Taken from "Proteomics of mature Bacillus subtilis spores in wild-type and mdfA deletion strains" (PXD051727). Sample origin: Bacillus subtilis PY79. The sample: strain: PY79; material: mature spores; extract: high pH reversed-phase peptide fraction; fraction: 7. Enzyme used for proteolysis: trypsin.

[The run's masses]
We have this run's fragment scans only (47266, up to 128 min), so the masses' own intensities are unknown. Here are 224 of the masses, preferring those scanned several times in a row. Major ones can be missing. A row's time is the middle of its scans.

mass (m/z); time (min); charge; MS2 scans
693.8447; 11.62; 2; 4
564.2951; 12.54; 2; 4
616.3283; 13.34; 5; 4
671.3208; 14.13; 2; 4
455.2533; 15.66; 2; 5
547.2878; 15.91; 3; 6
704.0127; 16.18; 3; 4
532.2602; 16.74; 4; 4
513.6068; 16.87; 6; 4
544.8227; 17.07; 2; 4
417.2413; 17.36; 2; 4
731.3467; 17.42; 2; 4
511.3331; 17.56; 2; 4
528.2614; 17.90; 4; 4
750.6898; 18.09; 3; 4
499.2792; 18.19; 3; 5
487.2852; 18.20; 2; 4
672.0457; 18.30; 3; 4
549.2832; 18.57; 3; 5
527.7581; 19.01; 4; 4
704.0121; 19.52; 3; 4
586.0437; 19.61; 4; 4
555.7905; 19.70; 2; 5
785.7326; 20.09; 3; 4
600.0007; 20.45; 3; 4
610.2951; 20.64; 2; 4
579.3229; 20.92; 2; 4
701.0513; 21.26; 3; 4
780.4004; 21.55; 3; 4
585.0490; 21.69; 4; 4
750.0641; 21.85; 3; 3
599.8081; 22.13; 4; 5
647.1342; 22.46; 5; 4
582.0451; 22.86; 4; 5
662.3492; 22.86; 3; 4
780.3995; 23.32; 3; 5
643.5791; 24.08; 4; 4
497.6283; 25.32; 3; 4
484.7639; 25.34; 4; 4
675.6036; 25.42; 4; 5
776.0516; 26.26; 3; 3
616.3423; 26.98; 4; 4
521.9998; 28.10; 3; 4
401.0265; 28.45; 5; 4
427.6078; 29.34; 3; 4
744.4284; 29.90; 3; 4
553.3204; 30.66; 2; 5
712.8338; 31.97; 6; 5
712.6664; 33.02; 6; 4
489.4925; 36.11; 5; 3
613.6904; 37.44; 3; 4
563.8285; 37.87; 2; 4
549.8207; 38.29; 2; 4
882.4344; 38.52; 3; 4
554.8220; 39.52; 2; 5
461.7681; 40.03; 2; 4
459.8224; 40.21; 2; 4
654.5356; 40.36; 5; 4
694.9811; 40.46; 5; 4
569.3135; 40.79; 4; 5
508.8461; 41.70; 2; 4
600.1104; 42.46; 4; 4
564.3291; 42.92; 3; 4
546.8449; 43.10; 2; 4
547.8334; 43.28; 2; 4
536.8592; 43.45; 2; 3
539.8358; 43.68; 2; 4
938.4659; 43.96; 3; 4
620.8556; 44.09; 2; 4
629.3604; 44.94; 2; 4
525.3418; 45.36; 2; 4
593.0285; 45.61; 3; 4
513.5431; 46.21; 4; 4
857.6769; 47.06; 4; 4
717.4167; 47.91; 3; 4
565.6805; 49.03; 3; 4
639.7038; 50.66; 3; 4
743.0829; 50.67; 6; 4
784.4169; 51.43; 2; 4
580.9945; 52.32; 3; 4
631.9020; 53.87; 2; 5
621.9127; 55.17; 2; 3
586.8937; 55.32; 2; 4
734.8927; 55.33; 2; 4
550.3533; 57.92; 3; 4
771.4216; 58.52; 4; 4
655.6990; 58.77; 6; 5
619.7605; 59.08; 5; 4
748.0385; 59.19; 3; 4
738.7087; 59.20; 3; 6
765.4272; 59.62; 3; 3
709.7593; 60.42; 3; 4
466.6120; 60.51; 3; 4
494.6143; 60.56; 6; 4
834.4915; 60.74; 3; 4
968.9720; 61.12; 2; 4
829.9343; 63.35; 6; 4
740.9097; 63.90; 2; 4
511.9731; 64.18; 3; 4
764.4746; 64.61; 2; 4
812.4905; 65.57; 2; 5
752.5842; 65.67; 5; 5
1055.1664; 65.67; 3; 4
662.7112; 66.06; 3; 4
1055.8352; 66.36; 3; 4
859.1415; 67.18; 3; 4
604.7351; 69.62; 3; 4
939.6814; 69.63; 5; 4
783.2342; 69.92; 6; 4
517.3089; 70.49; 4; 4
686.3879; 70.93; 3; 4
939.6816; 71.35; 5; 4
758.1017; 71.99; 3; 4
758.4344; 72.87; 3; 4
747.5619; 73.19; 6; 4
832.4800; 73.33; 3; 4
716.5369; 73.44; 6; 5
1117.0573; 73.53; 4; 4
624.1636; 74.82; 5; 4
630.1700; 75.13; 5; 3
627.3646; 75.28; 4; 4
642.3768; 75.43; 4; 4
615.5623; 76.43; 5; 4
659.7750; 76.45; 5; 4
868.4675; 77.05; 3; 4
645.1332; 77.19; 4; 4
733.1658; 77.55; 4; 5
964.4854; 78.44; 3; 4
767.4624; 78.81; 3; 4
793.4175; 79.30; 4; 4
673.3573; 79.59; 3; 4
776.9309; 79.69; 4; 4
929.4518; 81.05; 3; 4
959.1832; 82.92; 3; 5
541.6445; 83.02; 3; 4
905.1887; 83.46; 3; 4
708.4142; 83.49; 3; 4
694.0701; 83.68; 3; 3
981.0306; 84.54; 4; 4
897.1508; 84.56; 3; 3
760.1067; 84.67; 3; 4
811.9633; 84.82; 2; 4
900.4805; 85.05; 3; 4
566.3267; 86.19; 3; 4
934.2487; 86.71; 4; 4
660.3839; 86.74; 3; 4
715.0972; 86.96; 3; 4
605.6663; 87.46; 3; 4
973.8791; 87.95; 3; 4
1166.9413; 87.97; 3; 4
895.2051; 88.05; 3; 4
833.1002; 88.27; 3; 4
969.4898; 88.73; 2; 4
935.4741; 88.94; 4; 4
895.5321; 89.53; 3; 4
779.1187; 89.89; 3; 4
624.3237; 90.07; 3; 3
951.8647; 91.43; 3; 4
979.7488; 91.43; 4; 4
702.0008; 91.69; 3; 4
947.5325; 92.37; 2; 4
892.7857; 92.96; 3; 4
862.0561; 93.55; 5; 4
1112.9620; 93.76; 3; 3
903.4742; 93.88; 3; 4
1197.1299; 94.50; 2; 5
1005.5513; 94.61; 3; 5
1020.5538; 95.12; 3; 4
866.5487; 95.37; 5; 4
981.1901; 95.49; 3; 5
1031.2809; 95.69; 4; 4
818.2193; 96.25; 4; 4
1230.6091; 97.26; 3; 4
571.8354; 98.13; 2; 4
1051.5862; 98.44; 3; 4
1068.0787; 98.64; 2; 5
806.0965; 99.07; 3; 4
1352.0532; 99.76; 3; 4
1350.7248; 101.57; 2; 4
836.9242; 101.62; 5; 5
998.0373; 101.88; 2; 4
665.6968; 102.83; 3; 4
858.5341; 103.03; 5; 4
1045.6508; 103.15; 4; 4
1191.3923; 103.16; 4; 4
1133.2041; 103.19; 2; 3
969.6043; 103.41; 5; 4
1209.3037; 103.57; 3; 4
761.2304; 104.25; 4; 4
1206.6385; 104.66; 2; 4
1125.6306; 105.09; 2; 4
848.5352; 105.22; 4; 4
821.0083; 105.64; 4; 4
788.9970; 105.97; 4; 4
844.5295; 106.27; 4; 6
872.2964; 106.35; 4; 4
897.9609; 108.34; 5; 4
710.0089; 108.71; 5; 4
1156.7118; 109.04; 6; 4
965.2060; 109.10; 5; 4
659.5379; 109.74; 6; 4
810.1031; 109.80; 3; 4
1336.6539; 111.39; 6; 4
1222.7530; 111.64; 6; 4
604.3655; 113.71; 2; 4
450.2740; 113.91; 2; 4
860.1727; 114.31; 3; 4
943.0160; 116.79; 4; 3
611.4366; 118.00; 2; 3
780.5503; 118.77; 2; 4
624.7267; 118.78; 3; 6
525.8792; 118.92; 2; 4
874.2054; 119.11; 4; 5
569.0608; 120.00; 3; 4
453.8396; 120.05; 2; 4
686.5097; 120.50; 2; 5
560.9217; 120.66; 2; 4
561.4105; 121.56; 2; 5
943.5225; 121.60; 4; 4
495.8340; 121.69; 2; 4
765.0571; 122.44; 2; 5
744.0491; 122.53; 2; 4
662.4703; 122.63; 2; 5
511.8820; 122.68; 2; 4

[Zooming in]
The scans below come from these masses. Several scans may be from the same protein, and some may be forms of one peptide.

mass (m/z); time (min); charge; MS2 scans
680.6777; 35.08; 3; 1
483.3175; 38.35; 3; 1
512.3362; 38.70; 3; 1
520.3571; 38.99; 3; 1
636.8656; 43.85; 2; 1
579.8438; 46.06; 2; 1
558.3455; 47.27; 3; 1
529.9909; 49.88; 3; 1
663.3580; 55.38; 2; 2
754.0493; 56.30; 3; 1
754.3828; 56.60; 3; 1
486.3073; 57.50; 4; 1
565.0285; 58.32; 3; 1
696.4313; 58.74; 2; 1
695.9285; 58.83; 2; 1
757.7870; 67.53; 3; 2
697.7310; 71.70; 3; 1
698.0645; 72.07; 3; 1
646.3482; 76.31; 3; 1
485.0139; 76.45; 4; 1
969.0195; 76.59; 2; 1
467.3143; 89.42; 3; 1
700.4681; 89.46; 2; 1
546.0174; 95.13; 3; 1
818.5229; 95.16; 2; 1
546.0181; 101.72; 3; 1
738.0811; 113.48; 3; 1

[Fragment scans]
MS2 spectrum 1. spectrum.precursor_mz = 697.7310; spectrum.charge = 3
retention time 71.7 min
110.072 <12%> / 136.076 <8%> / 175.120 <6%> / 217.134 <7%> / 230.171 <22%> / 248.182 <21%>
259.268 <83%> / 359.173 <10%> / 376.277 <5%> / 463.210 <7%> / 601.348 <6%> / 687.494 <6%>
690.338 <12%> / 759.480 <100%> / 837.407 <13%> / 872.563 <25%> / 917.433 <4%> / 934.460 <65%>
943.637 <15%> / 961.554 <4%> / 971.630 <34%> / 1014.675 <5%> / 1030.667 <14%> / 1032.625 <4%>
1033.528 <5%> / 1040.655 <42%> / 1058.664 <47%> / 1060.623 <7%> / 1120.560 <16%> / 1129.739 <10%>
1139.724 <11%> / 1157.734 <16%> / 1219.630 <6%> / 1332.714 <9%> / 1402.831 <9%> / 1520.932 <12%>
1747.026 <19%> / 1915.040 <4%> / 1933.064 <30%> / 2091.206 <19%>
Matched peaks: 175.120 is y(1) +R, 463.210 is y(4) +AC[Carbamidomethyl]G, 690.338 is y(6) +NI, 837.407 is y(7) +F, 934.460 is y(8) +P, 1033.528 is y(9) +V, 1120.560 is y(10) +S, 1219.630 is y(11) +V, 1332.714 is y(12) +I, 759.480 is b(3) +[TMT6plex]-K[TMT6plex]GD, 872.563 is b(4) +I, 971.630 is b(5) +V, 1058.664 is b(6) +S, 1157.734 is b(7) +V, 917.433 is y(8)-17, 1040.655 is b(6)-18, 1139.724 is b(7)-18, 943.637 is a(5), 1030.667 is a(6), 1129.739 is a(7), 359.173 is int PFN, 230.171 is intact tag
Peptide: [TMT6plex]-K[TMT6plex]GDIVSVPFNIAC[Carbamidomethyl]GR (99%)

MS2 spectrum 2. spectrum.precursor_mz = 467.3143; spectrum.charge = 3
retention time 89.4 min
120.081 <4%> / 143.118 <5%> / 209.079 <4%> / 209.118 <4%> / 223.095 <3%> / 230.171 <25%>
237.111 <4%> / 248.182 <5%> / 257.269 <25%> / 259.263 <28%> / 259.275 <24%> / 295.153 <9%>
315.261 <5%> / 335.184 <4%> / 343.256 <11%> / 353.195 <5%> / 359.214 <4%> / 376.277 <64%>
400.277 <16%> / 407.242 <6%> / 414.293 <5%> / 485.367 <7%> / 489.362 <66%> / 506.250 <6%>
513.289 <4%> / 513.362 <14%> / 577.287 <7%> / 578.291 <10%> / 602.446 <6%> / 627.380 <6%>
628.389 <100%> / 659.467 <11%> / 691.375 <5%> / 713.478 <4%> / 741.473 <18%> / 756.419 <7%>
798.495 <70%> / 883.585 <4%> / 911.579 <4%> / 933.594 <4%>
Matched peaks: 376.277 is y(1) +K[TMT6plex], 489.362 is y(2) +I, 602.446 is y(3) +I, 659.467 is y(4) +G, 343.256 is b(1) +[TMT6plex]-L, 400.277 is b(2) +G, 513.362 is b(3) +I, 628.389 is b(4) +D, 741.473 is b(5) +L, 798.495 is b(6) +G, 911.579 is b(7) +I, 315.261 is a(1), 485.367 is a(3), 713.478 is a(5), 883.585 is a(7), 230.171 is intact tag
Peptide: [TMT6plex]-LGIDLGIIK[TMT6plex] (99%)

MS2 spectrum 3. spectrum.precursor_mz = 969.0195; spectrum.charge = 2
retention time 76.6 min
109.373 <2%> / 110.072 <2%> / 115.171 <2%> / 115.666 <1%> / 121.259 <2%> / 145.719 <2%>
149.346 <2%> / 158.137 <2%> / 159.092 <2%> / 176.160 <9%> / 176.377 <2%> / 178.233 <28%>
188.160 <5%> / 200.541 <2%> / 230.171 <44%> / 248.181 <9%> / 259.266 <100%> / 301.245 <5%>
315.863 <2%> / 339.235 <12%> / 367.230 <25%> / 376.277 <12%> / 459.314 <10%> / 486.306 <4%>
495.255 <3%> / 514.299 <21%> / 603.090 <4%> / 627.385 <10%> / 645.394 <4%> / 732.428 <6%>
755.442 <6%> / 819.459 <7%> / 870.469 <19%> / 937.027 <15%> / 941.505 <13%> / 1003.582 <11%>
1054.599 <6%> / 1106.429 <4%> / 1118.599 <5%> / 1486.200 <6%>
Matched peaks: 376.277 is y(1) +K[TMT6plex], 367.230 is b(1) +[TMT6plex]-H, 514.299 is b(2) +F, 627.385 is b(3) +I, 755.442 is b(4) +Q, 870.469 is b(5) +D, 941.505 is b(6) +A, 1054.599 is b(7) +L, 459.314 is y(2)-64, 645.394 is y(3)-64, 732.428 is y(4)-64, 819.459 is y(5)-64, 1003.582 is y(7)-64, 339.235 is a(1), 486.306 is a(2), 937.027 is p-64^2, 110.072 is imm(H), 159.092 is imm(W), 230.171 is intact tag
Peptide: [TMT6plex]-HFIQDALSSWM[Oxidation]K[TMT6plex] (99%)

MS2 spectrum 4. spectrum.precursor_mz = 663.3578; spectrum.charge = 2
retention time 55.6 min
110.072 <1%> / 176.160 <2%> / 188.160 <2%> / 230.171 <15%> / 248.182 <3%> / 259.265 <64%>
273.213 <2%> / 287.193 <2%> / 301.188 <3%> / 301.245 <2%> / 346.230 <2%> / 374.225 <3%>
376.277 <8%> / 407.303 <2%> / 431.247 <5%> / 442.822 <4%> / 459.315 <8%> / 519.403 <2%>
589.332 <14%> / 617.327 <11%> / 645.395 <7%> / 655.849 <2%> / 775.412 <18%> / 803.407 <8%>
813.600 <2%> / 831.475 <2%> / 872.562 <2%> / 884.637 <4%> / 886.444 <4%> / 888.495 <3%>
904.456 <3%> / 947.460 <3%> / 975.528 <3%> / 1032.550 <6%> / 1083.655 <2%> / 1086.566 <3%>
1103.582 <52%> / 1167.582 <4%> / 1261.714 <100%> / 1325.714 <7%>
Matched peaks: 376.277 is y(1) +K[TMT6plex], 287.193 is b(1) +[TMT6plex]-G, 374.225 is b(2) +S, 431.247 is b(3) +G, 617.327 is b(4) +W, 803.407 is b(5) +W, 459.315 is y(2)-64, 645.395 is y(3)-64, 831.475 is y(4)-64, 888.495 is y(5)-64, 975.528 is y(6)-64, 886.444 is b(6)-64, 346.230 is a(2), 589.332 is a(4), 775.412 is a(5), 1325.714 is p, 230.171 is intact tag
Peptide: [TMT6plex]-GSGWWM[Oxidation]K[TMT6plex] (90%)

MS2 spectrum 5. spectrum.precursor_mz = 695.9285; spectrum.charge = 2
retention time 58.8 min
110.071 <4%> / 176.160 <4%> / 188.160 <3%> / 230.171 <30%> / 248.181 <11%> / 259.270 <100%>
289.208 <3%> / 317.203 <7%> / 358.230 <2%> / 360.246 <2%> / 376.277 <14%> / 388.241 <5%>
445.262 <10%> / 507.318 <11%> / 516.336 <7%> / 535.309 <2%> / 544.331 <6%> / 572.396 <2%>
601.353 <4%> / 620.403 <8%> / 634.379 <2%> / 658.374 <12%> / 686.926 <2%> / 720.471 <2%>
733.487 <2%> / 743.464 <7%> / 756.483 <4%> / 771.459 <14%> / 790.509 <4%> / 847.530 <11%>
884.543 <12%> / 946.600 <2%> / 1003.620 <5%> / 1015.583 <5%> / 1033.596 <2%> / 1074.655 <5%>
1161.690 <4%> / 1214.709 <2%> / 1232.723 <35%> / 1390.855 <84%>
Matched peaks: 376.277 is y(1) +K[TMT6plex], 507.318 is y(2) +M, 620.403 is y(3) +I, 733.487 is y(4) +I, 790.509 is y(5) +G, 847.530 is y(6) +G, 946.600 is y(7) +V, 1003.620 is y(8) +G, 1074.655 is y(9) +A, 317.203 is b(1) +[TMT6plex]-S, 388.241 is b(2) +A, 445.262 is b(3) +G, 544.331 is b(4) +V, 601.353 is b(5) +G, 658.374 is b(6) +G, 771.459 is b(7) +I, 884.543 is b(8) +I, 1015.583 is b(9) +M, 289.208 is a(1), 360.246 is a(2), 516.336 is a(4), 743.464 is a(7), 686.926 is p-18^2, 1390.855 is p, 230.171 is intact tag
Peptide: [TMT6plex]-SAGVGGIIMK[TMT6plex] (99%)

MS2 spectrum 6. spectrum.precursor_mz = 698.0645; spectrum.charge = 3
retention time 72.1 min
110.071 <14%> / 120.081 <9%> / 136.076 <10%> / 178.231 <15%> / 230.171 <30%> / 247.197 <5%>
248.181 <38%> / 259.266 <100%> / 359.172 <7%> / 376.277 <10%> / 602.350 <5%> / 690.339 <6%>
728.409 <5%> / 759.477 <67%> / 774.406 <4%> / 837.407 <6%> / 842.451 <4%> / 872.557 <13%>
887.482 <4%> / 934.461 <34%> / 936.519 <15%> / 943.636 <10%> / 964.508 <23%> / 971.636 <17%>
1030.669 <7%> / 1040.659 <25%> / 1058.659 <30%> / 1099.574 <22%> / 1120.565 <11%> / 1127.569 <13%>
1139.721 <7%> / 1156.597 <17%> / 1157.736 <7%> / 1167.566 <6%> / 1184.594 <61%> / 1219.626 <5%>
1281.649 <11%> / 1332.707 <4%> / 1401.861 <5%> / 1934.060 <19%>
Matched peaks: 690.339 is y(6), 837.407 is y(7) +F, 934.461 is y(8) +P, 1120.565 is y(10) +SV, 1219.626 is y(11) +V, 1332.707 is y(12) +I, 759.477 is b(3) +[TMT6plex]-K[TMT6plex]GD, 872.557 is b(4) +I, 971.636 is b(5) +V, 1058.659 is b(6) +S, 1157.736 is b(7) +V, 1401.861 is b(9) +PF, 1040.659 is b(6)-18, 1139.721 is b(7)-18, 943.636 is a(5), 1030.669 is a(6), 359.172 is int PFN, 120.081 is imm(F), 230.171 is intact tag
Peptide: [TMT6plex]-K[TMT6plex]GDIVSVPFNIAC[Carbamidomethyl]GR via the M+1 peak (99%)

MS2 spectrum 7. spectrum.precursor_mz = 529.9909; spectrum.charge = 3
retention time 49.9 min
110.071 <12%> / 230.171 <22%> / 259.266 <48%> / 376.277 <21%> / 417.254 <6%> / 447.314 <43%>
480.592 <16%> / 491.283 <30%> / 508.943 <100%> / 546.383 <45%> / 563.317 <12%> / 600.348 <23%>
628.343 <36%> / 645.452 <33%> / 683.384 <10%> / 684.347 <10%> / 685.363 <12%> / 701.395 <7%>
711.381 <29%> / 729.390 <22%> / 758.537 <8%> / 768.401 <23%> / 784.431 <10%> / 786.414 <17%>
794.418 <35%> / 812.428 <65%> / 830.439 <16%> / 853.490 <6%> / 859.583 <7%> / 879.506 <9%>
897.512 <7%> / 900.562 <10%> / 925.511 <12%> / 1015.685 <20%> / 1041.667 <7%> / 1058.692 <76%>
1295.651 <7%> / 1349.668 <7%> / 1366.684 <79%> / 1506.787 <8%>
Matched peaks: 376.277 is y(1) +K[TMT6plex], 447.314 is y(2) +A, 546.383 is y(3) +V, 645.452 is y(4) +V, 758.537 is y(5) +I, 859.583 is y(6) +T, 491.283 is b(2) +[TMT6plex]-FN, 628.343 is b(3) +H, 729.390 is b(4) +T, 830.439 is b(5) +T, 711.381 is b(4)-18, 812.428 is b(5)-18, 925.511 is b(6)-18, 600.348 is a(3), 701.395 is a(4), 110.071 is imm(H), 230.171 is intact tag
Peptide: [TMT6plex]-FNHTTIVVAK[TMT6plex] (99%)

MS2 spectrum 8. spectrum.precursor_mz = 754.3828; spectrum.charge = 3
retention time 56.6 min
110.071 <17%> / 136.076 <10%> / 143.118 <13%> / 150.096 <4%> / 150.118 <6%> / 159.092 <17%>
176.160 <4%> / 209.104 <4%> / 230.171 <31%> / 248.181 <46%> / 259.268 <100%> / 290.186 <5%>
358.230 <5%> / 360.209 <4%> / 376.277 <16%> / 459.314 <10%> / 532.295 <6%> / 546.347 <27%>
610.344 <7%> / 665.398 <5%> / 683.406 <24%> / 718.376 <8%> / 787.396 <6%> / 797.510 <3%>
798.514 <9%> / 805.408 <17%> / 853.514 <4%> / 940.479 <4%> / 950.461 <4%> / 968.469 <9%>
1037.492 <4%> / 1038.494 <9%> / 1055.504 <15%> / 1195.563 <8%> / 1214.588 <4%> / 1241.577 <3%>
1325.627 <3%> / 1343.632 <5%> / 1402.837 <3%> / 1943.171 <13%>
Matched peaks: 376.277 is y(1) +K[TMT6plex], 610.344 is y(3) +SM[Oxidation], 358.230 is b(1) +[TMT6plex]-Q, 532.295 is b(3) +SS, 718.376 is b(4) +W, 805.408 is b(5) +S, 968.469 is b(6) +Y, 1055.504 is b(7) +S, 1241.577 is b(8) +W, 459.314 is y(2)-64, 546.347 is y(3)-64, 683.406 is y(4)-64, 853.514 is y(6)-64, 787.396 is b(5)-18, 950.461 is b(6)-18, 1037.492 is b(7)-18, 940.479 is a(6), 110.071 is imm(H), 136.076 is imm(Y), 159.092 is imm(W), 230.171 is intact tag, 1038.494 is b(7)-18 iso1
Peptide: [TMT6plex]-QSSWSYSWTVAHSM[Oxidation]K[TMT6plex] via the M+2 peak (99%)

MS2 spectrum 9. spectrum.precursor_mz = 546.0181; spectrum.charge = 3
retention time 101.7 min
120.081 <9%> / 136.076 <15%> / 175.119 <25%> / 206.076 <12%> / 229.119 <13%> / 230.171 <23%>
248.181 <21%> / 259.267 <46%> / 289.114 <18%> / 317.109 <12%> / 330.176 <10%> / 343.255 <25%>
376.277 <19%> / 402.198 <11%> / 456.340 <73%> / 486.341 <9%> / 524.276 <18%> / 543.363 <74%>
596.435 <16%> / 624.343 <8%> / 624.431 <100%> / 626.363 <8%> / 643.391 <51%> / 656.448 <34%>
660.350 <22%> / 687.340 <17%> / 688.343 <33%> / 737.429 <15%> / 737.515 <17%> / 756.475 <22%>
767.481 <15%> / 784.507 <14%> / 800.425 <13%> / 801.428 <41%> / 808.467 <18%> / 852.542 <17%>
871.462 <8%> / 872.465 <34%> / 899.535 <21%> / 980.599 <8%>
Matched peaks: 175.119 is y(1) +R, 486.341 is y(4) +LVV, 543.363 is y(5) +G, 656.448 is y(6) +L, 784.507 is y(7) +Q, 899.535 is y(8) +N[Deamidated], 343.255 is b(1) +[TMT6plex]-I, 456.340 is b(2) +I, 624.431 is b(4) +PA, 737.515 is b(5) +I, 852.542 is b(6) +N[Deamidated], 980.599 is b(7) +Q, 767.481 is y(7)-17, 596.435 is a(4), 229.119 is int IN[Deamidated], 230.171 is intact tag
Peptide: [TMT6plex]-IIPAIN[Deamidated]QLGLVVR (99%)

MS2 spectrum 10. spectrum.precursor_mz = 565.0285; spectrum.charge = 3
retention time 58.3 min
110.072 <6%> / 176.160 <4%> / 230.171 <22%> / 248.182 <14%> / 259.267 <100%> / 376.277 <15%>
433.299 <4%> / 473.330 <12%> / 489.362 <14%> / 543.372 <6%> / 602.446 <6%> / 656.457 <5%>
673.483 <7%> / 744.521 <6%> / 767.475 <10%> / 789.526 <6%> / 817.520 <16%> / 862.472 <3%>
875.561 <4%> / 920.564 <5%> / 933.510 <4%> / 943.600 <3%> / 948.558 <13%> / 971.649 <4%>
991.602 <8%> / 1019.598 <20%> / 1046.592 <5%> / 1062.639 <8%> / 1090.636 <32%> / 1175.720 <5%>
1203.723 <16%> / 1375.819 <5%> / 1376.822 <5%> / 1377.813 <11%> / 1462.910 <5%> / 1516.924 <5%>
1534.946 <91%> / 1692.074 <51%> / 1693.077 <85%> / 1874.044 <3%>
Matched peaks: 376.277 is y(1) +K[TMT6plex], 489.362 is y(2) +L, 602.446 is y(3) +I, 673.483 is y(4) +A, 744.521 is y(5) +A, 875.561 is y(6) +M, 817.520 is b(3) +[TMT6plex]-TK[TMT6plex]E, 948.558 is b(4) +M, 1019.598 is b(5) +A, 1090.636 is b(6) +A, 1203.723 is b(7) +I, 656.457 is y(4)-17, 789.526 is a(3), 920.564 is a(4), 991.602 is a(5), 1062.639 is a(6), 1175.720 is a(7), 1692.074 is p, 230.171 is intact tag, 1693.077 is p iso1
Peptide: [TMT6plex]-TK[TMT6plex]EMAAILK[TMT6plex] via the M+1 peak (99%)

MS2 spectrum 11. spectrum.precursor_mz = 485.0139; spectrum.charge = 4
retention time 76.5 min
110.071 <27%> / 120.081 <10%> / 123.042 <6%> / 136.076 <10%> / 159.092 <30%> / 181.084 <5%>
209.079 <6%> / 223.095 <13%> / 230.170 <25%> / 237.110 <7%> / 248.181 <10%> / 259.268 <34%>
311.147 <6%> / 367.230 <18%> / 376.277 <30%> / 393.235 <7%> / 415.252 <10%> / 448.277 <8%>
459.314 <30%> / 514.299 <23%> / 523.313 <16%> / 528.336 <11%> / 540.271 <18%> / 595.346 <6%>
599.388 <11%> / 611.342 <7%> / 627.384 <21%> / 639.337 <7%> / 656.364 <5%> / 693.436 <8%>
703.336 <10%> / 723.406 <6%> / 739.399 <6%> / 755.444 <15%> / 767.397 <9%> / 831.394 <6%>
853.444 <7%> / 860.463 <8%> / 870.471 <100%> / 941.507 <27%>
Same neutral mass as scan 3, in a different charge state and at about the same time. Recurring here: that scan's b(1), b(2), b(3), b(4), b(5), b(6) and y(1).
Matched peaks: 376.277 is y(1) +K[TMT6plex], 523.313 is y(2) +M[Oxidation], 367.230 is b(1) +[TMT6plex]-H, 514.299 is b(2) +F, 627.384 is b(3) +I, 755.444 is b(4) +Q, 870.471 is b(5) +D, 941.507 is b(6) +A, 459.314 is y(2)-64, 853.444 is b(5)-17, 599.388 is a(3), 110.071 is imm(H), 120.081 is imm(F), 159.092 is imm(W), 230.170 is intact tag
Peptide: [TMT6plex]-HFIQDALSSWM[Oxidation]K[TMT6plex] (99%)

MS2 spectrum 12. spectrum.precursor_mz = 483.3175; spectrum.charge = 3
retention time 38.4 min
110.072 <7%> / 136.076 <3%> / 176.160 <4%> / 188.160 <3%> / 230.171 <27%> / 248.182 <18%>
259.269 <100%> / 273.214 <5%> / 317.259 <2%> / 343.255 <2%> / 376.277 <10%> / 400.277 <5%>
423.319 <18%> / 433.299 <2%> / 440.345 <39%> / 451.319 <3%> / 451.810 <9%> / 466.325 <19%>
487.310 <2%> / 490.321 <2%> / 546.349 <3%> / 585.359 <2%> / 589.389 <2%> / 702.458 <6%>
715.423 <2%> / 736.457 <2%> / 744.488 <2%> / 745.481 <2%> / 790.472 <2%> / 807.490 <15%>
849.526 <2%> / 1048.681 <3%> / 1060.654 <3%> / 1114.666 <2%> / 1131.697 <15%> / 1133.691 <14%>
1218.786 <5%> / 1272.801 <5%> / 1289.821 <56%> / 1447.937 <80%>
Matched peaks: 376.277 is y(1) +K[TMT6plex], 1048.681 is y(5), 400.277 is b(2) +[TMT6plex]-GL, 487.310 is b(3) +S, 715.423 is b(5) +VE, 230.171 is intact tag
Peptide: [TMT6plex]-GLSVEK[TMT6plex]K[TMT6plex] (90%)

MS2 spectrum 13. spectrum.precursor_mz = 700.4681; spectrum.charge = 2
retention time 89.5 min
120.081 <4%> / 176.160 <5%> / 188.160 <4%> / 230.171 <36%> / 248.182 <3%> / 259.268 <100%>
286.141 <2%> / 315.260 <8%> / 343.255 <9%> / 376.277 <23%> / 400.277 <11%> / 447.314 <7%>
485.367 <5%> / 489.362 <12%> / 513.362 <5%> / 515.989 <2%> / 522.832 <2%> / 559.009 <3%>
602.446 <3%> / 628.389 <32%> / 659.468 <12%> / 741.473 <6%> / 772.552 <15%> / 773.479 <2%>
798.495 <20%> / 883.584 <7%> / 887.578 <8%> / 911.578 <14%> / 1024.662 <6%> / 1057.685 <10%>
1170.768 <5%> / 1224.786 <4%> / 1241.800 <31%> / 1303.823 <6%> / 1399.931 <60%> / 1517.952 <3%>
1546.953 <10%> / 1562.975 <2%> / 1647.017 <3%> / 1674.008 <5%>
The same neutral mass as scan 2, in a different charge state and at about the same time. Shared peaks include scan 2's b(4), b(5), b(6), b(7), y(1), y(2), y(3) and y(4).
Matched peaks: 376.277 is y(1) +K[TMT6plex], 489.362 is y(2) +I, 602.446 is y(3) +I, 659.468 is y(4) +G, 772.552 is y(5) +L, 887.578 is y(6) +D, 1057.685 is y(8) +GI, 343.255 is b(1) +[TMT6plex]-L, 400.277 is b(2) +G, 513.362 is b(3) +I, 628.389 is b(4) +D, 741.473 is b(5) +L, 798.495 is b(6) +G, 911.578 is b(7) +I, 1024.662 is b(8) +I, 315.260 is a(1), 485.367 is a(3), 883.584 is a(7), 1399.931 is p, 286.141 is int GID, 230.171 is intact tag
Peptide: [TMT6plex]-LGIDLGIIK[TMT6plex] (99%)

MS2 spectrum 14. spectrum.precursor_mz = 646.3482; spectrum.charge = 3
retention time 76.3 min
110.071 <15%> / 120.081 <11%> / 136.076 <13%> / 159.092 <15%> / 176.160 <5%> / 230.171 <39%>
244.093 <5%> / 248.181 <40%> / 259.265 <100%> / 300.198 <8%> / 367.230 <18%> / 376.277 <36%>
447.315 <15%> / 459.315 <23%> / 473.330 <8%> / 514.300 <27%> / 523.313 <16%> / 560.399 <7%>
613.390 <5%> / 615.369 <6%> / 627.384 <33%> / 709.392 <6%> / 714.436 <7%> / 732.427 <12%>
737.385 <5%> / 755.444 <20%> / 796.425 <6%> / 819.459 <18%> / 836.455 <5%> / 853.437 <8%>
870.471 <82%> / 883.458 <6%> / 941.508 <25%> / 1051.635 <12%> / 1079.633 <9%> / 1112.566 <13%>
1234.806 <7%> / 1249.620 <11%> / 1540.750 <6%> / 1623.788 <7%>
Same neutral mass as scan 3, at another charge and at about the same time. Recurring here: scan 3's b(1), b(2), b(3), b(4), b(5), b(6) and y(1).
Matched peaks: 376.277 is y(1) +K[TMT6plex], 523.313 is y(2) +M[Oxidation], 709.392 is y(3) +W, 796.425 is y(4) +S, 883.458 is y(5) +S, 367.230 is b(1) +[TMT6plex]-H, 514.300 is b(2) +F, 627.384 is b(3) +I, 755.444 is b(4) +Q, 870.471 is b(5) +D, 941.508 is b(6) +A, 459.315 is y(2)-64, 732.427 is y(4)-64, 819.459 is y(5)-64, 853.437 is b(5)-17, 244.093 is int QD, 110.071 is imm(H), 120.081 is imm(F), 159.092 is imm(W), 230.171 is intact tag
Peptide: [TMT6plex]-HFIQDALSSWM[Oxidation]K[TMT6plex] (99%)

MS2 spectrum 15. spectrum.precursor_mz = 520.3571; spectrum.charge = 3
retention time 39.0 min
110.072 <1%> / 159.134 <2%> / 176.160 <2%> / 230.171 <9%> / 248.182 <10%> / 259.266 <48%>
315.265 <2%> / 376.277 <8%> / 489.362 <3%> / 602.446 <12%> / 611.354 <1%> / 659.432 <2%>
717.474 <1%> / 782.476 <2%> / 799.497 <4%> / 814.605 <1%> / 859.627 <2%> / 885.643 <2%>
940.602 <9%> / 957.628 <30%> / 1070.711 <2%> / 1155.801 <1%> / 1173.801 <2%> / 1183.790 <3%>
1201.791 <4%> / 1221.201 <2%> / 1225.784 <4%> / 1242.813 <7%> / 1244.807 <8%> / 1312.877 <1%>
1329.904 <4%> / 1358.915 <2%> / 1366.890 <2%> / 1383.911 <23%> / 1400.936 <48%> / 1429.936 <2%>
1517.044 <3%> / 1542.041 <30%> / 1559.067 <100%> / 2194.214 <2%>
Matched peaks: 376.277 is y(1) +K[TMT6plex], 489.362 is y(2) +I, 602.446 is y(3) +I, 717.474 is y(4) +D, 1173.801 is y(6) +K[TMT6plex]V, 957.628 is b(4), 1070.711 is b(5) +I, 1183.790 is b(6) +I, 1155.801 is y(6)-18, 940.602 is b(4)-17, 814.605 is a(3), 1559.067 is p, 230.171 is intact tag
Peptide: [TMT6plex]-RK[TMT6plex]VDIIK[TMT6plex] (99%)

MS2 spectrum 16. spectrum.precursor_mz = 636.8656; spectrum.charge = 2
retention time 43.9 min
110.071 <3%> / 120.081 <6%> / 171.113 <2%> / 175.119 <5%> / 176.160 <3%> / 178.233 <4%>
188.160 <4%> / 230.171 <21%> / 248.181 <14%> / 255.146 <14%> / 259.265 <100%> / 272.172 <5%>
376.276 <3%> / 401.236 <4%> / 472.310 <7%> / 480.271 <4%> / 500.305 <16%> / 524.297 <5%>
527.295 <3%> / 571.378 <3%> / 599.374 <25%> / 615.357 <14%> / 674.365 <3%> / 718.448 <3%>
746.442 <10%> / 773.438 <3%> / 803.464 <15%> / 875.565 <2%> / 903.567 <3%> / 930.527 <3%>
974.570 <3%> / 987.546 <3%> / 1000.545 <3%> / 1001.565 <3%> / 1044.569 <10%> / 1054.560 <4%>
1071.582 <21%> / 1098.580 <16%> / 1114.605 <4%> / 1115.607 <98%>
Matched peaks: 175.119 is y(1) +R, 272.172 is y(2) +P, 527.295 is y(5) +GPT, 674.365 is y(6) +F, 773.438 is y(7) +V, 401.236 is b(3) +[TMT6plex]-GGG, 500.305 is b(4) +V, 599.374 is b(5) +V, 746.442 is b(6) +F, 803.464 is b(7) +G, 1001.565 is b(9) +PT, 255.146 is y(2)-17, 472.310 is a(4), 571.378 is a(5), 718.448 is a(6), 120.081 is imm(F), 230.171 is intact tag
Peptide: [TMT6plex]-GGGVVFGPTPR (99%)

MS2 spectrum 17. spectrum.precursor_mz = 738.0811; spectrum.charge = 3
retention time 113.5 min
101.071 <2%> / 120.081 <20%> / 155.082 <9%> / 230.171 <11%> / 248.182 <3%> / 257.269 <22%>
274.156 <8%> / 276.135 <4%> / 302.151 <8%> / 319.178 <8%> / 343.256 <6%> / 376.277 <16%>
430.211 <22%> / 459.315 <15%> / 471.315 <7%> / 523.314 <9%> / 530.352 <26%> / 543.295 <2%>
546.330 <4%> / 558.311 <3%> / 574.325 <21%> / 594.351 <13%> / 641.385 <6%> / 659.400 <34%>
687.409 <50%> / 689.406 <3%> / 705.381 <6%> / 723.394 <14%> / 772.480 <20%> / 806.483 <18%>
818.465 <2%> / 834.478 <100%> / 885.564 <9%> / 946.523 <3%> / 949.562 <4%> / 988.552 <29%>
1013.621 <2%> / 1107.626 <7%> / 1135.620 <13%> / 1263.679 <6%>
Matched peaks: 376.277 is y(1) +K[TMT6plex], 523.314 is y(2) +M[Oxidation], 594.351 is y(3) +A, 723.394 is y(4) +E, 949.562 is y(6) +LL, 343.256 is b(1) +[TMT6plex]-I, 471.315 is b(2) +Q, 574.325 is b(3) +C, 687.409 is b(4) +L, 834.478 is b(5) +F, 988.552 is b(7) +PG, 1135.620 is b(8) +F, 1263.679 is b(9) +Q, 459.315 is y(2)-64, 530.352 is y(3)-64, 659.400 is y(4)-64, 705.381 is y(4)-18, 772.480 is y(5)-64, 818.465 is y(5)-18, 885.564 is y(6)-64, 1013.621 is y(7)-64, 546.330 is a(3), 806.483 is a(5), 1107.626 is a(8), 155.082 is int PG, 276.135 is int FQ, 302.151 is int FPG, 430.211 is int PGFQ, 543.295 is int PGFQL, 101.071 is imm(Q), 120.081 is imm(F), 230.171 is intact tag
Peptide: [TMT6plex]-IQCLFPGFQLLEAM[Oxidation]K[TMT6plex] (99%)

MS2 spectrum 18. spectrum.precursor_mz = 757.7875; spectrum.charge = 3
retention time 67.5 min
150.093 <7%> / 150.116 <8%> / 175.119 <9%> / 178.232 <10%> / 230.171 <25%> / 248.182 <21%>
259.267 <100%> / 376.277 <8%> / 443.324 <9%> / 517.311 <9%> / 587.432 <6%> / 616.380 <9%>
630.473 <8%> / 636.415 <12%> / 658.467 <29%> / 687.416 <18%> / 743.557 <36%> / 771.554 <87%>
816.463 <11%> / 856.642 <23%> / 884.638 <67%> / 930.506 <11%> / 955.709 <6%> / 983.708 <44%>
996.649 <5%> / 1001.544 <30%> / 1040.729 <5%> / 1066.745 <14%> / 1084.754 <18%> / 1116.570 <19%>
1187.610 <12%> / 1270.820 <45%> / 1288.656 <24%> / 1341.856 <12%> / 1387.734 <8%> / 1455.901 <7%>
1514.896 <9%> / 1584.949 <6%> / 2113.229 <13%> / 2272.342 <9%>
Matched peaks: 175.119 is y(1) +R, 517.311 is y(5), 616.380 is y(6) +V, 687.416 is y(7) +A, 816.463 is y(8) +E, 930.506 is y(9) +N, 1001.544 is y(10) +A, 1116.570 is y(11) +D, 1187.610 is y(12) +A, 1288.656 is y(13) +T, 1387.734 is y(14) +V, 587.432 is b(1) +[TMT6plex]-K[TMT6plex], 658.467 is b(2) +A, 771.554 is b(3) +L, 884.638 is b(4) +I, 983.708 is b(5) +V, 1084.754 is b(6) +T, 1270.820 is b(8) +AD, 1341.856 is b(9) +A, 1455.901 is b(10) +N, 1584.949 is b(11) +E, 1066.745 is b(6)-18, 630.473 is a(2), 743.557 is a(3), 856.642 is a(4), 955.709 is a(5), 230.171 is intact tag
Peptide: [TMT6plex]-K[TMT6plex]ALIVTADANEAVALSAR (99%)

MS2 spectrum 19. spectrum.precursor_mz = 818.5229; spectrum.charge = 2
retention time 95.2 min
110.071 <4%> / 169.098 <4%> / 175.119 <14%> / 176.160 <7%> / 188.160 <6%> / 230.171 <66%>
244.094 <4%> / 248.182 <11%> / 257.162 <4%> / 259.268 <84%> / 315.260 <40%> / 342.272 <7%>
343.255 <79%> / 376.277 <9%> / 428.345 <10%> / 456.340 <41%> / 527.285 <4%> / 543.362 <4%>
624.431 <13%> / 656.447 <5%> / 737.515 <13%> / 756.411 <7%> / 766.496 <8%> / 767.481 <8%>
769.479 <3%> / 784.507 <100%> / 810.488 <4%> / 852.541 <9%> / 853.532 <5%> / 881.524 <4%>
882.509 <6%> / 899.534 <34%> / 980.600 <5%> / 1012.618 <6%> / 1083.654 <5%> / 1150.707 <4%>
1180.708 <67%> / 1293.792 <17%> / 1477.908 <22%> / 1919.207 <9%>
Same neutral mass as scan 9, in a different charge state, but 7 min earlier. Shared peaks include that scan's b(5), b(6), b(7), y(1), y(5), y(6), y(7) and y(8).
Matched peaks: 175.119 is y(1) +R, 543.362 is y(5), 656.447 is y(6) +L, 784.507 is y(7) +Q, 899.534 is y(8) +N[Deamidated], 1012.618 is y(9) +I, 1083.654 is y(10) +A, 1180.708 is y(11) +P, 1293.792 is y(12) +I, 343.255 is b(1) +[TMT6plex]-I, 456.340 is b(2) +I, 624.431 is b(4) +PA, 737.515 is b(5) +I, 852.541 is b(6) +N[Deamidated], 980.600 is b(7) +Q, 1150.707 is b(9) +LG, 257.162 is y(2)-17, 767.481 is y(7)-17, 882.509 is y(8)-17, 315.260 is a(1), 428.345 is a(2), 169.098 is int PA, 244.094 is int N[Deamidated]Q, 230.171 is intact tag
Peptide: [TMT6plex]-IIPAIN[Deamidated]QLGLVVR (99%)

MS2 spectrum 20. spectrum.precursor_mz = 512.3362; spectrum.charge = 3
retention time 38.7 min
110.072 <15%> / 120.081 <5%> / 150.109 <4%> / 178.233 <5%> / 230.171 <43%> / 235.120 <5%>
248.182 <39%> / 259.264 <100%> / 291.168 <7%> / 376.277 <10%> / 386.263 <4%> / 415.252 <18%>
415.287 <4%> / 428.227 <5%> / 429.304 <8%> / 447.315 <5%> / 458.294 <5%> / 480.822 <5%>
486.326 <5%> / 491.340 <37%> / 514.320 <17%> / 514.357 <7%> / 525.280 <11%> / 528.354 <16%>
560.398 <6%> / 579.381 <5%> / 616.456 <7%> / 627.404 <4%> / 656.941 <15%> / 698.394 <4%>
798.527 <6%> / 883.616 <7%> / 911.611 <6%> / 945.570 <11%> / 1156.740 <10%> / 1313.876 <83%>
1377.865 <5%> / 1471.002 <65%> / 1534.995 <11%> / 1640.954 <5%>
Matched peaks: 376.277 is y(1) +K[TMT6plex], 447.315 is y(2) +A, 560.398 is y(3) +I, 429.304 is y(2)-18, 798.527 is b(3)-64, 911.611 is b(4)-64, 1534.995 is p, 230.171 is intact tag
Peptide: [TMT6plex]-M[Oxidation]K[TMT6plex]QIIAK[TMT6plex] (50%) / something unlisted (50%)

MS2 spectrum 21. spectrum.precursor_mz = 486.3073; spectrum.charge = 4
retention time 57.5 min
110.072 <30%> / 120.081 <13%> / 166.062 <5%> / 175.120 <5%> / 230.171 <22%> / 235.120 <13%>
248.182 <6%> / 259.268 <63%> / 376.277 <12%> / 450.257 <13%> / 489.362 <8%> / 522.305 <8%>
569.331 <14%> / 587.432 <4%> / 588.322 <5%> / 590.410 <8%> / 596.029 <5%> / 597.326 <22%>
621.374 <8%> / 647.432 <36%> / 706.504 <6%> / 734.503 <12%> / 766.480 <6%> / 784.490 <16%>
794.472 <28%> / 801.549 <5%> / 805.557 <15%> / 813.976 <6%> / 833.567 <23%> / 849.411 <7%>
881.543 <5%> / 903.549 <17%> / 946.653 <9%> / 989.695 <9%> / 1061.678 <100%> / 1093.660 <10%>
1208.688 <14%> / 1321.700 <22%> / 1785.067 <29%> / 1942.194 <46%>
Matched peaks: 376.277 is y(1) +K[TMT6plex], 489.362 is y(2) +L, 590.410 is y(3) +T, 647.432 is y(4) +G, 784.490 is y(5) +H, 881.543 is y(6) +P, 587.432 is b(1) +[TMT6plex]-K[TMT6plex], 734.503 is b(2) +F, 833.567 is b(3) +V, 946.653 is b(4) +I, 1061.678 is b(5) +D, 766.480 is y(5)-18, 706.504 is a(2), 235.120 is int PH, 110.072 is imm(H), 120.081 is imm(F), 230.171 is intact tag
Peptide: [TMT6plex]-K[TMT6plex]FVIDPHGTLK[TMT6plex] (99%)

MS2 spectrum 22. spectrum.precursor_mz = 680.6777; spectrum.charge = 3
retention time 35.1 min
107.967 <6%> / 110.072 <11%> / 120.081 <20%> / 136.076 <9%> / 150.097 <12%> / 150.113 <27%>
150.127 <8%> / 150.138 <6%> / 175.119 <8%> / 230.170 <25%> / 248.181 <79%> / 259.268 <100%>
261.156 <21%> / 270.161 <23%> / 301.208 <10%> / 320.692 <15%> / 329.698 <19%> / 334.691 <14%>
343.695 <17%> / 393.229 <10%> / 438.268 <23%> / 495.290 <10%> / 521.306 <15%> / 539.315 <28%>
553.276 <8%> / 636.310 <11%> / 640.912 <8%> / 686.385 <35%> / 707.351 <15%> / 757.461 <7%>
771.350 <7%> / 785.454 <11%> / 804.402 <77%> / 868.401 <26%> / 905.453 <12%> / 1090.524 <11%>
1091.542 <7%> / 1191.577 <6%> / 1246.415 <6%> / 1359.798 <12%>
Matched peaks: 175.119 is y(1) +R, 553.276 is y(4) +TYN, 771.350 is y(6) +AM[Oxidation], 868.401 is y(7) +P, 301.208 is b(1) +[TMT6plex]-A, 438.268 is b(2) +H, 539.315 is b(3) +T, 270.161 is b(3)^2, 686.385 is b(4) +F, 343.695 is b(4)^2, 785.454 is b(5) +V, 393.229 is b(5)^2, 636.310 is y(5)-64, 707.351 is y(6)-64, 804.402 is y(7)-64, 905.453 is y(8)-64, 1090.524 is y(10)-64, 1191.577 is y(11)-64, 521.306 is b(3)-18, 261.156 is b(3)-18^2, 334.691 is b(4)-18^2, 757.461 is a(5), 110.072 is imm(H), 120.081 is imm(F), 136.076 is imm(Y), 230.170 is intact tag
Peptide: [TMT6plex]-AHTFVTGQTPAM[Oxidation]TYNR (99%)

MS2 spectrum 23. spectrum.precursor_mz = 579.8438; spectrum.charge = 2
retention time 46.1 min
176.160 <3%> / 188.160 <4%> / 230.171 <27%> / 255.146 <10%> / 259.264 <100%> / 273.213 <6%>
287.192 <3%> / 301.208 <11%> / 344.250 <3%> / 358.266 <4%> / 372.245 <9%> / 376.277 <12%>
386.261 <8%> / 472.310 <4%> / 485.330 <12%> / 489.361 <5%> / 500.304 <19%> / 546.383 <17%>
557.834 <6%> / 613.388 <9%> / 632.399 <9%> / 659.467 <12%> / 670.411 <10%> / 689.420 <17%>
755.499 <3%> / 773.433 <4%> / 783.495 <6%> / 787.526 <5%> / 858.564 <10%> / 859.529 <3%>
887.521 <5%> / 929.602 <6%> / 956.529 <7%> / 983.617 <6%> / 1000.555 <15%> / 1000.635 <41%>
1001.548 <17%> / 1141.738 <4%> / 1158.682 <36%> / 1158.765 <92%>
Against scan 16, the neutral mass is about 114.04 Da lighter. Shared peaks include scan 16's y(7). Shifted by that mass: scan 16's b(3) to 287.192 (b(1) here), b(4) to 386.261 (b(2) here), b(5) to 485.330 (b(3) here), b(6) to 632.399 (b(4) here), b(7) to 689.420 (b(5) here).
Matched peaks: 773.433 is y(7), 287.192 is b(1) +[TMT6plex]-G, 386.261 is b(2) +V, 485.330 is b(3) +V, 632.399 is b(4) +F, 689.420 is b(5) +G, 887.521 is b(7) +PT, 255.146 is y(2)-17, 358.266 is a(2), 859.529 is a(7), 1158.682 is p, 230.171 is intact tag
Peptide: [TMT6plex]-GVVFGPTPR (90%)

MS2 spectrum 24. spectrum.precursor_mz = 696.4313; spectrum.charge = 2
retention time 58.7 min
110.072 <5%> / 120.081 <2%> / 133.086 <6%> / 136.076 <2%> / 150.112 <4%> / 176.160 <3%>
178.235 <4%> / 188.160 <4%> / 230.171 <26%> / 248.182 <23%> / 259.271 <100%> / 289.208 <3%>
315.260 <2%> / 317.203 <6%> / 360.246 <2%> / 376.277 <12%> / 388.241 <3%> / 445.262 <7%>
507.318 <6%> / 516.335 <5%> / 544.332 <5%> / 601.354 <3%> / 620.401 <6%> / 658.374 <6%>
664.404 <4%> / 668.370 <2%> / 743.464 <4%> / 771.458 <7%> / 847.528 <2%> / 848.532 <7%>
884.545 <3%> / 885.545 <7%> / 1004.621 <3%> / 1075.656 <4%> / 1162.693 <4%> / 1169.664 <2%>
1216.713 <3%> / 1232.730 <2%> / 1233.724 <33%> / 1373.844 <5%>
Matched peaks: 376.277 is y(1) +K[TMT6plex], 507.318 is y(2) +M, 620.401 is y(3) +I, 847.528 is y(6) +GGI, 317.203 is b(1) +[TMT6plex]-S, 388.241 is b(2) +A, 445.262 is b(3) +G, 544.332 is b(4) +V, 601.354 is b(5) +G, 658.374 is b(6) +G, 771.458 is b(7) +I, 884.545 is b(8) +I, 289.208 is a(1), 360.246 is a(2), 516.335 is a(4), 743.464 is a(7), 230.171 is intact tag, 848.532 is y(6) iso1, 885.545 is b(8) iso1
Peptide: [TMT6plex]-SAGVGGIIMK[TMT6plex] via the M+1 peak (99%)

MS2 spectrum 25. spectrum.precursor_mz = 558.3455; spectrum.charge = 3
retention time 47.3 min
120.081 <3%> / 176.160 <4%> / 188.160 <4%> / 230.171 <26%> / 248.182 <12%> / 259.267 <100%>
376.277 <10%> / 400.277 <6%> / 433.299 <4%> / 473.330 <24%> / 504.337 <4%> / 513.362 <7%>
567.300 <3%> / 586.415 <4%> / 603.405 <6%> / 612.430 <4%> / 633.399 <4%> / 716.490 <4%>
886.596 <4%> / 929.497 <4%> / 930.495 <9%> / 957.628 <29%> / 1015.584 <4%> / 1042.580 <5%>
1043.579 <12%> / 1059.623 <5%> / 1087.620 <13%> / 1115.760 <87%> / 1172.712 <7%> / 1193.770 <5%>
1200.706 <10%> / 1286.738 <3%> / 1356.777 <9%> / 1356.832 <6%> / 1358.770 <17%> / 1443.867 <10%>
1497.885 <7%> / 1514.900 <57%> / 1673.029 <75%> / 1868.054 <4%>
Matched peaks: 376.277 is y(1) +K[TMT6plex], 473.330 is y(2) +P, 586.415 is y(3) +L, 1193.770 is y(6) +SYK[TMT6plex], 1356.832 is y(7) +Y, 567.300 is b(3) +[TMT6plex]-SYS, 1087.620 is b(5) +YK[TMT6plex], 1200.706 is b(6) +L, 1059.623 is a(5), 1172.712 is a(6), 1673.029 is p, 230.171 is intact tag
Peptide: [TMT6plex]-SYSYK[TMT6plex]LPK[TMT6plex] (90%)

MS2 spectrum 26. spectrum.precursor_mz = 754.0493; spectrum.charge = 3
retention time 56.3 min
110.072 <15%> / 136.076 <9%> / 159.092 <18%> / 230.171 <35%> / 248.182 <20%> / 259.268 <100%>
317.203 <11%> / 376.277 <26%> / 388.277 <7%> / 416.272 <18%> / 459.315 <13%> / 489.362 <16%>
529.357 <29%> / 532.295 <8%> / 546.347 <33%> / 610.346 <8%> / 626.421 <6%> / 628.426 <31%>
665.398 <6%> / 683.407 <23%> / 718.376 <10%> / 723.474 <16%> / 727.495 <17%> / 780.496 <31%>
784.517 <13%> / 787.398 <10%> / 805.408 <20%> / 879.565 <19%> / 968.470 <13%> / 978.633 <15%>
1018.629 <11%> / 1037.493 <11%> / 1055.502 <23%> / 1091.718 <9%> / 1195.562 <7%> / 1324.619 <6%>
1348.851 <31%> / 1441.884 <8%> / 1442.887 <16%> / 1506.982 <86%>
Matched peaks: 376.277 is y(1) +K[TMT6plex], 610.346 is y(3) +SM[Oxidation], 532.295 is b(3) +[TMT6plex]-QSS, 718.376 is b(4) +W, 805.408 is b(5) +S, 968.470 is b(6) +Y, 1055.502 is b(7) +S, 459.315 is y(2)-64, 546.347 is y(3)-64, 683.407 is y(4)-64, 787.398 is b(5)-18, 1037.493 is b(7)-18, 1324.619 is b(9)-18, 110.072 is imm(H), 136.076 is imm(Y), 159.092 is imm(W), 230.171 is intact tag
Peptide: [TMT6plex]-QSSWSYSWTVAHSM[Oxidation]K[TMT6plex] via the M+1 peak (98%)

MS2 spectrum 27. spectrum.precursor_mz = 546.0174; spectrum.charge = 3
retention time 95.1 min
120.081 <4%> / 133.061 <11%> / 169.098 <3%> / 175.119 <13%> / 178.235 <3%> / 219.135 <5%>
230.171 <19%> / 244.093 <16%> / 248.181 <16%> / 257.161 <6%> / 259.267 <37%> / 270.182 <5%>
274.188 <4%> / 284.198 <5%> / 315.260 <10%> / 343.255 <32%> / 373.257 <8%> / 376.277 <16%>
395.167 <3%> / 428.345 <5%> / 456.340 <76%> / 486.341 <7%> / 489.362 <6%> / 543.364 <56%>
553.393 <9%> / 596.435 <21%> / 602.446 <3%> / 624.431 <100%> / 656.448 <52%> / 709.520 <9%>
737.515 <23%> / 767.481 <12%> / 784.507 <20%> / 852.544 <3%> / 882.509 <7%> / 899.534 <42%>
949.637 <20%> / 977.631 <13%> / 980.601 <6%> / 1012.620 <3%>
The same neutral mass as scan 19, at another charge and at about the same time. Shared peaks include scan 19's b(6), b(7), y(1), y(5), y(6), y(7), y(8) and y(9).
Matched peaks: 175.119 is y(1) +R, 274.188 is y(2) +V, 373.257 is y(3) +V, 486.341 is y(4) +L, 543.364 is y(5) +G, 656.448 is y(6) +L, 784.507 is y(7) +Q, 899.534 is y(8) +N[Deamidated], 1012.620 is y(9) +I, 343.255 is b(1) +[TMT6plex]-I, 456.340 is b(2) +I, 553.393 is b(3) +P, 624.431 is b(4) +A, 737.515 is b(5) +I, 852.544 is b(6) +N[Deamidated], 980.601 is b(7) +Q, 257.161 is y(2)-17, 767.481 is y(7)-17, 882.509 is y(8)-17, 315.260 is a(1), 428.345 is a(2), 596.435 is a(4), 709.520 is a(5), 169.098 is int PA, 244.093 is int N[Deamidated]Q, 270.182 is int GLV, 284.198 is int LGL, 230.171 is intact tag
Peptide: [TMT6plex]-IIPAIN[Deamidated]QLGLVVR (99%)

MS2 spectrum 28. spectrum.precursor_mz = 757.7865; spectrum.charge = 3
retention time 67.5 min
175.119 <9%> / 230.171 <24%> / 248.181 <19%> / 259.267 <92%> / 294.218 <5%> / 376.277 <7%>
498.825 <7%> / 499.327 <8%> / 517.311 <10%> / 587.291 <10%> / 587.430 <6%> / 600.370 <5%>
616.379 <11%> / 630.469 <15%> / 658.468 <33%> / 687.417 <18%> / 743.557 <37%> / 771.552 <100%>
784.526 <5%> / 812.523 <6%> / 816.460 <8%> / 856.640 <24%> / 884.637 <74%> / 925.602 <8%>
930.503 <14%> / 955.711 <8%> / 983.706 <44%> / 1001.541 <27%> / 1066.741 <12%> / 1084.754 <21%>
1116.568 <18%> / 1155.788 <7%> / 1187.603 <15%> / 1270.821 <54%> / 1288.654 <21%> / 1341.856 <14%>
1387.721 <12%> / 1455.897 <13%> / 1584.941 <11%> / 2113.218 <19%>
Same precursor as scan 18 and at about the same time. The peaks in common include that scan's y(7), y(8), y(9), y(10), y(11), y(12), y(13) and y(14).
Matched peaks: 175.119 is y(1) +R, 517.311 is y(5), 616.379 is y(6) +V, 687.417 is y(7) +A, 816.460 is y(8) +E, 930.503 is y(9) +N, 1001.541 is y(10) +A, 1116.568 is y(11) +D, 1187.603 is y(12) +A, 1288.654 is y(13) +T, 1387.721 is y(14) +V, 587.430 is b(1) +[TMT6plex]-K[TMT6plex], 294.218 is b(1)^2, 658.468 is b(2) +A, 771.552 is b(3) +L, 884.637 is b(4) +I, 983.706 is b(5) +V, 1084.754 is b(6) +T, 1155.788 is b(7) +A, 1270.821 is b(8) +D, 1341.856 is b(9) +A, 1455.897 is b(10) +N, 1584.941 is b(11) +E, 1066.741 is b(6)-18, 630.469 is a(2), 743.557 is a(3), 856.640 is a(4), 955.711 is a(5), 230.171 is intact tag
Peptide: [TMT6plex]-K[TMT6plex]ALIVTADANEAVALSAR (99%)

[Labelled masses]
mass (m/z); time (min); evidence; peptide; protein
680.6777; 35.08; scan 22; [TMT6plex]-AHTFVTGQTPAM[Oxidation]TYNR; yycR
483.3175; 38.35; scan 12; [TMT6plex]-GLSVEK[TMT6plex]K[TMT6plex]; rplD
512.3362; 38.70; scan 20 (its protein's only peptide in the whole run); [TMT6plex]-M[Oxidation]K[TMT6plex]QIIAK[TMT6plex] (only a guess); pyrE, if the peptide is right (rests on one peptide)
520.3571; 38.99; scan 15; [TMT6plex]-RK[TMT6plex]VDIIK[TMT6plex]; yhbB
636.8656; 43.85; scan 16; [TMT6plex]-GGGVVFGPTPR; rplD
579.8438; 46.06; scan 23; [TMT6plex]-GVVFGPTPR; rplD
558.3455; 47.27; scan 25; [TMT6plex]-SYSYK[TMT6plex]LPK[TMT6plex]; rplD
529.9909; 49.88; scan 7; [TMT6plex]-FNHTTIVVAK[TMT6plex]; yhbB
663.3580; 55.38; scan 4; [TMT6plex]-GSGWWM[Oxidation]K[TMT6plex]; yhbB
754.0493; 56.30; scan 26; [TMT6plex]-QSSWSYSWTVAHSM[Oxidation]K[TMT6plex] via the M+1 peak; yhbB
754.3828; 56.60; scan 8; [TMT6plex]-QSSWSYSWTVAHSM[Oxidation]K[TMT6plex] via the M+2 peak; yhbB
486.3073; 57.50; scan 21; [TMT6plex]-K[TMT6plex]FVIDPHGTLK[TMT6plex]; yycR
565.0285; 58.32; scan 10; [TMT6plex]-TK[TMT6plex]EMAAILK[TMT6plex] via the M+1 peak; rplD
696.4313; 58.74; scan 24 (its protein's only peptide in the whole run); [TMT6plex]-SAGVGGIIMK[TMT6plex] via the M+1 peak; yjcF (rests on one peptide)
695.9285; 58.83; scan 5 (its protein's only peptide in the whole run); [TMT6plex]-SAGVGGIIMK[TMT6plex]; yjcF (rests on one peptide)
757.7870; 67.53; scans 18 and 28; [TMT6plex]-K[TMT6plex]ALIVTADANEAVALSAR; rplD
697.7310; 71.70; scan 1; [TMT6plex]-K[TMT6plex]GDIVSVPFNIAC[Carbamidomethyl]GR; yycR
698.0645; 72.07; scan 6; [TMT6plex]-K[TMT6plex]GDIVSVPFNIAC[Carbamidomethyl]GR via the M+1 peak; yycR
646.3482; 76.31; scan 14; [TMT6plex]-HFIQDALSSWM[Oxidation]K[TMT6plex]; mcsB
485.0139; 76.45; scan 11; [TMT6plex]-HFIQDALSSWM[Oxidation]K[TMT6plex]; mcsB
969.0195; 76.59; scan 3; [TMT6plex]-HFIQDALSSWM[Oxidation]K[TMT6plex]; mcsB
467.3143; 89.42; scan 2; [TMT6plex]-LGIDLGIIK[TMT6plex]; mcsB
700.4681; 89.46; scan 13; [TMT6plex]-LGIDLGIIK[TMT6plex]; mcsB
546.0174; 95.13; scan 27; [TMT6plex]-IIPAIN[Deamidated]QLGLVVR; mcsB
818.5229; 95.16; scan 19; [TMT6plex]-IIPAIN[Deamidated]QLGLVVR; mcsB
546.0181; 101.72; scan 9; [TMT6plex]-IIPAIN[Deamidated]QLGLVVR; mcsB
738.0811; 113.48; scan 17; [TMT6plex]-IQCLFPGFQLLEAM[Oxidation]K[TMT6plex]; mcsB

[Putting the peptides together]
- Scans 1, 6, 21 and 22: 3 peptides of Glutathione-independent formaldehyde dehydrogenase (yycR, Q45604). These scans cover residues 100-114, 342-357 and 398-408 of its 408 residues.
- Scans 2, 3, 9, 11, 13, 14, 17, 19 and 27: 4 peptides of Protein-arginine kinase (mcsB, P37570). These scans cover residues 5-16, 126-140, 195-207 and 297-305 of its 363 residues.
- Scans 4, 7, 8, 15 and 26: 4 peptides of Uncharacterized protein YhbB (yhbB, O31589). These scans cover residues 50-56, 198-219 and 256-265 of its 311 residues.
- Scans 10, 12, 16, 18, 23, 25 and 28: 6 peptides of Large ribosomal subunit protein uL4 (rplD, P42921). These scans cover residues 85-103 and 136-168 of its 207 residues.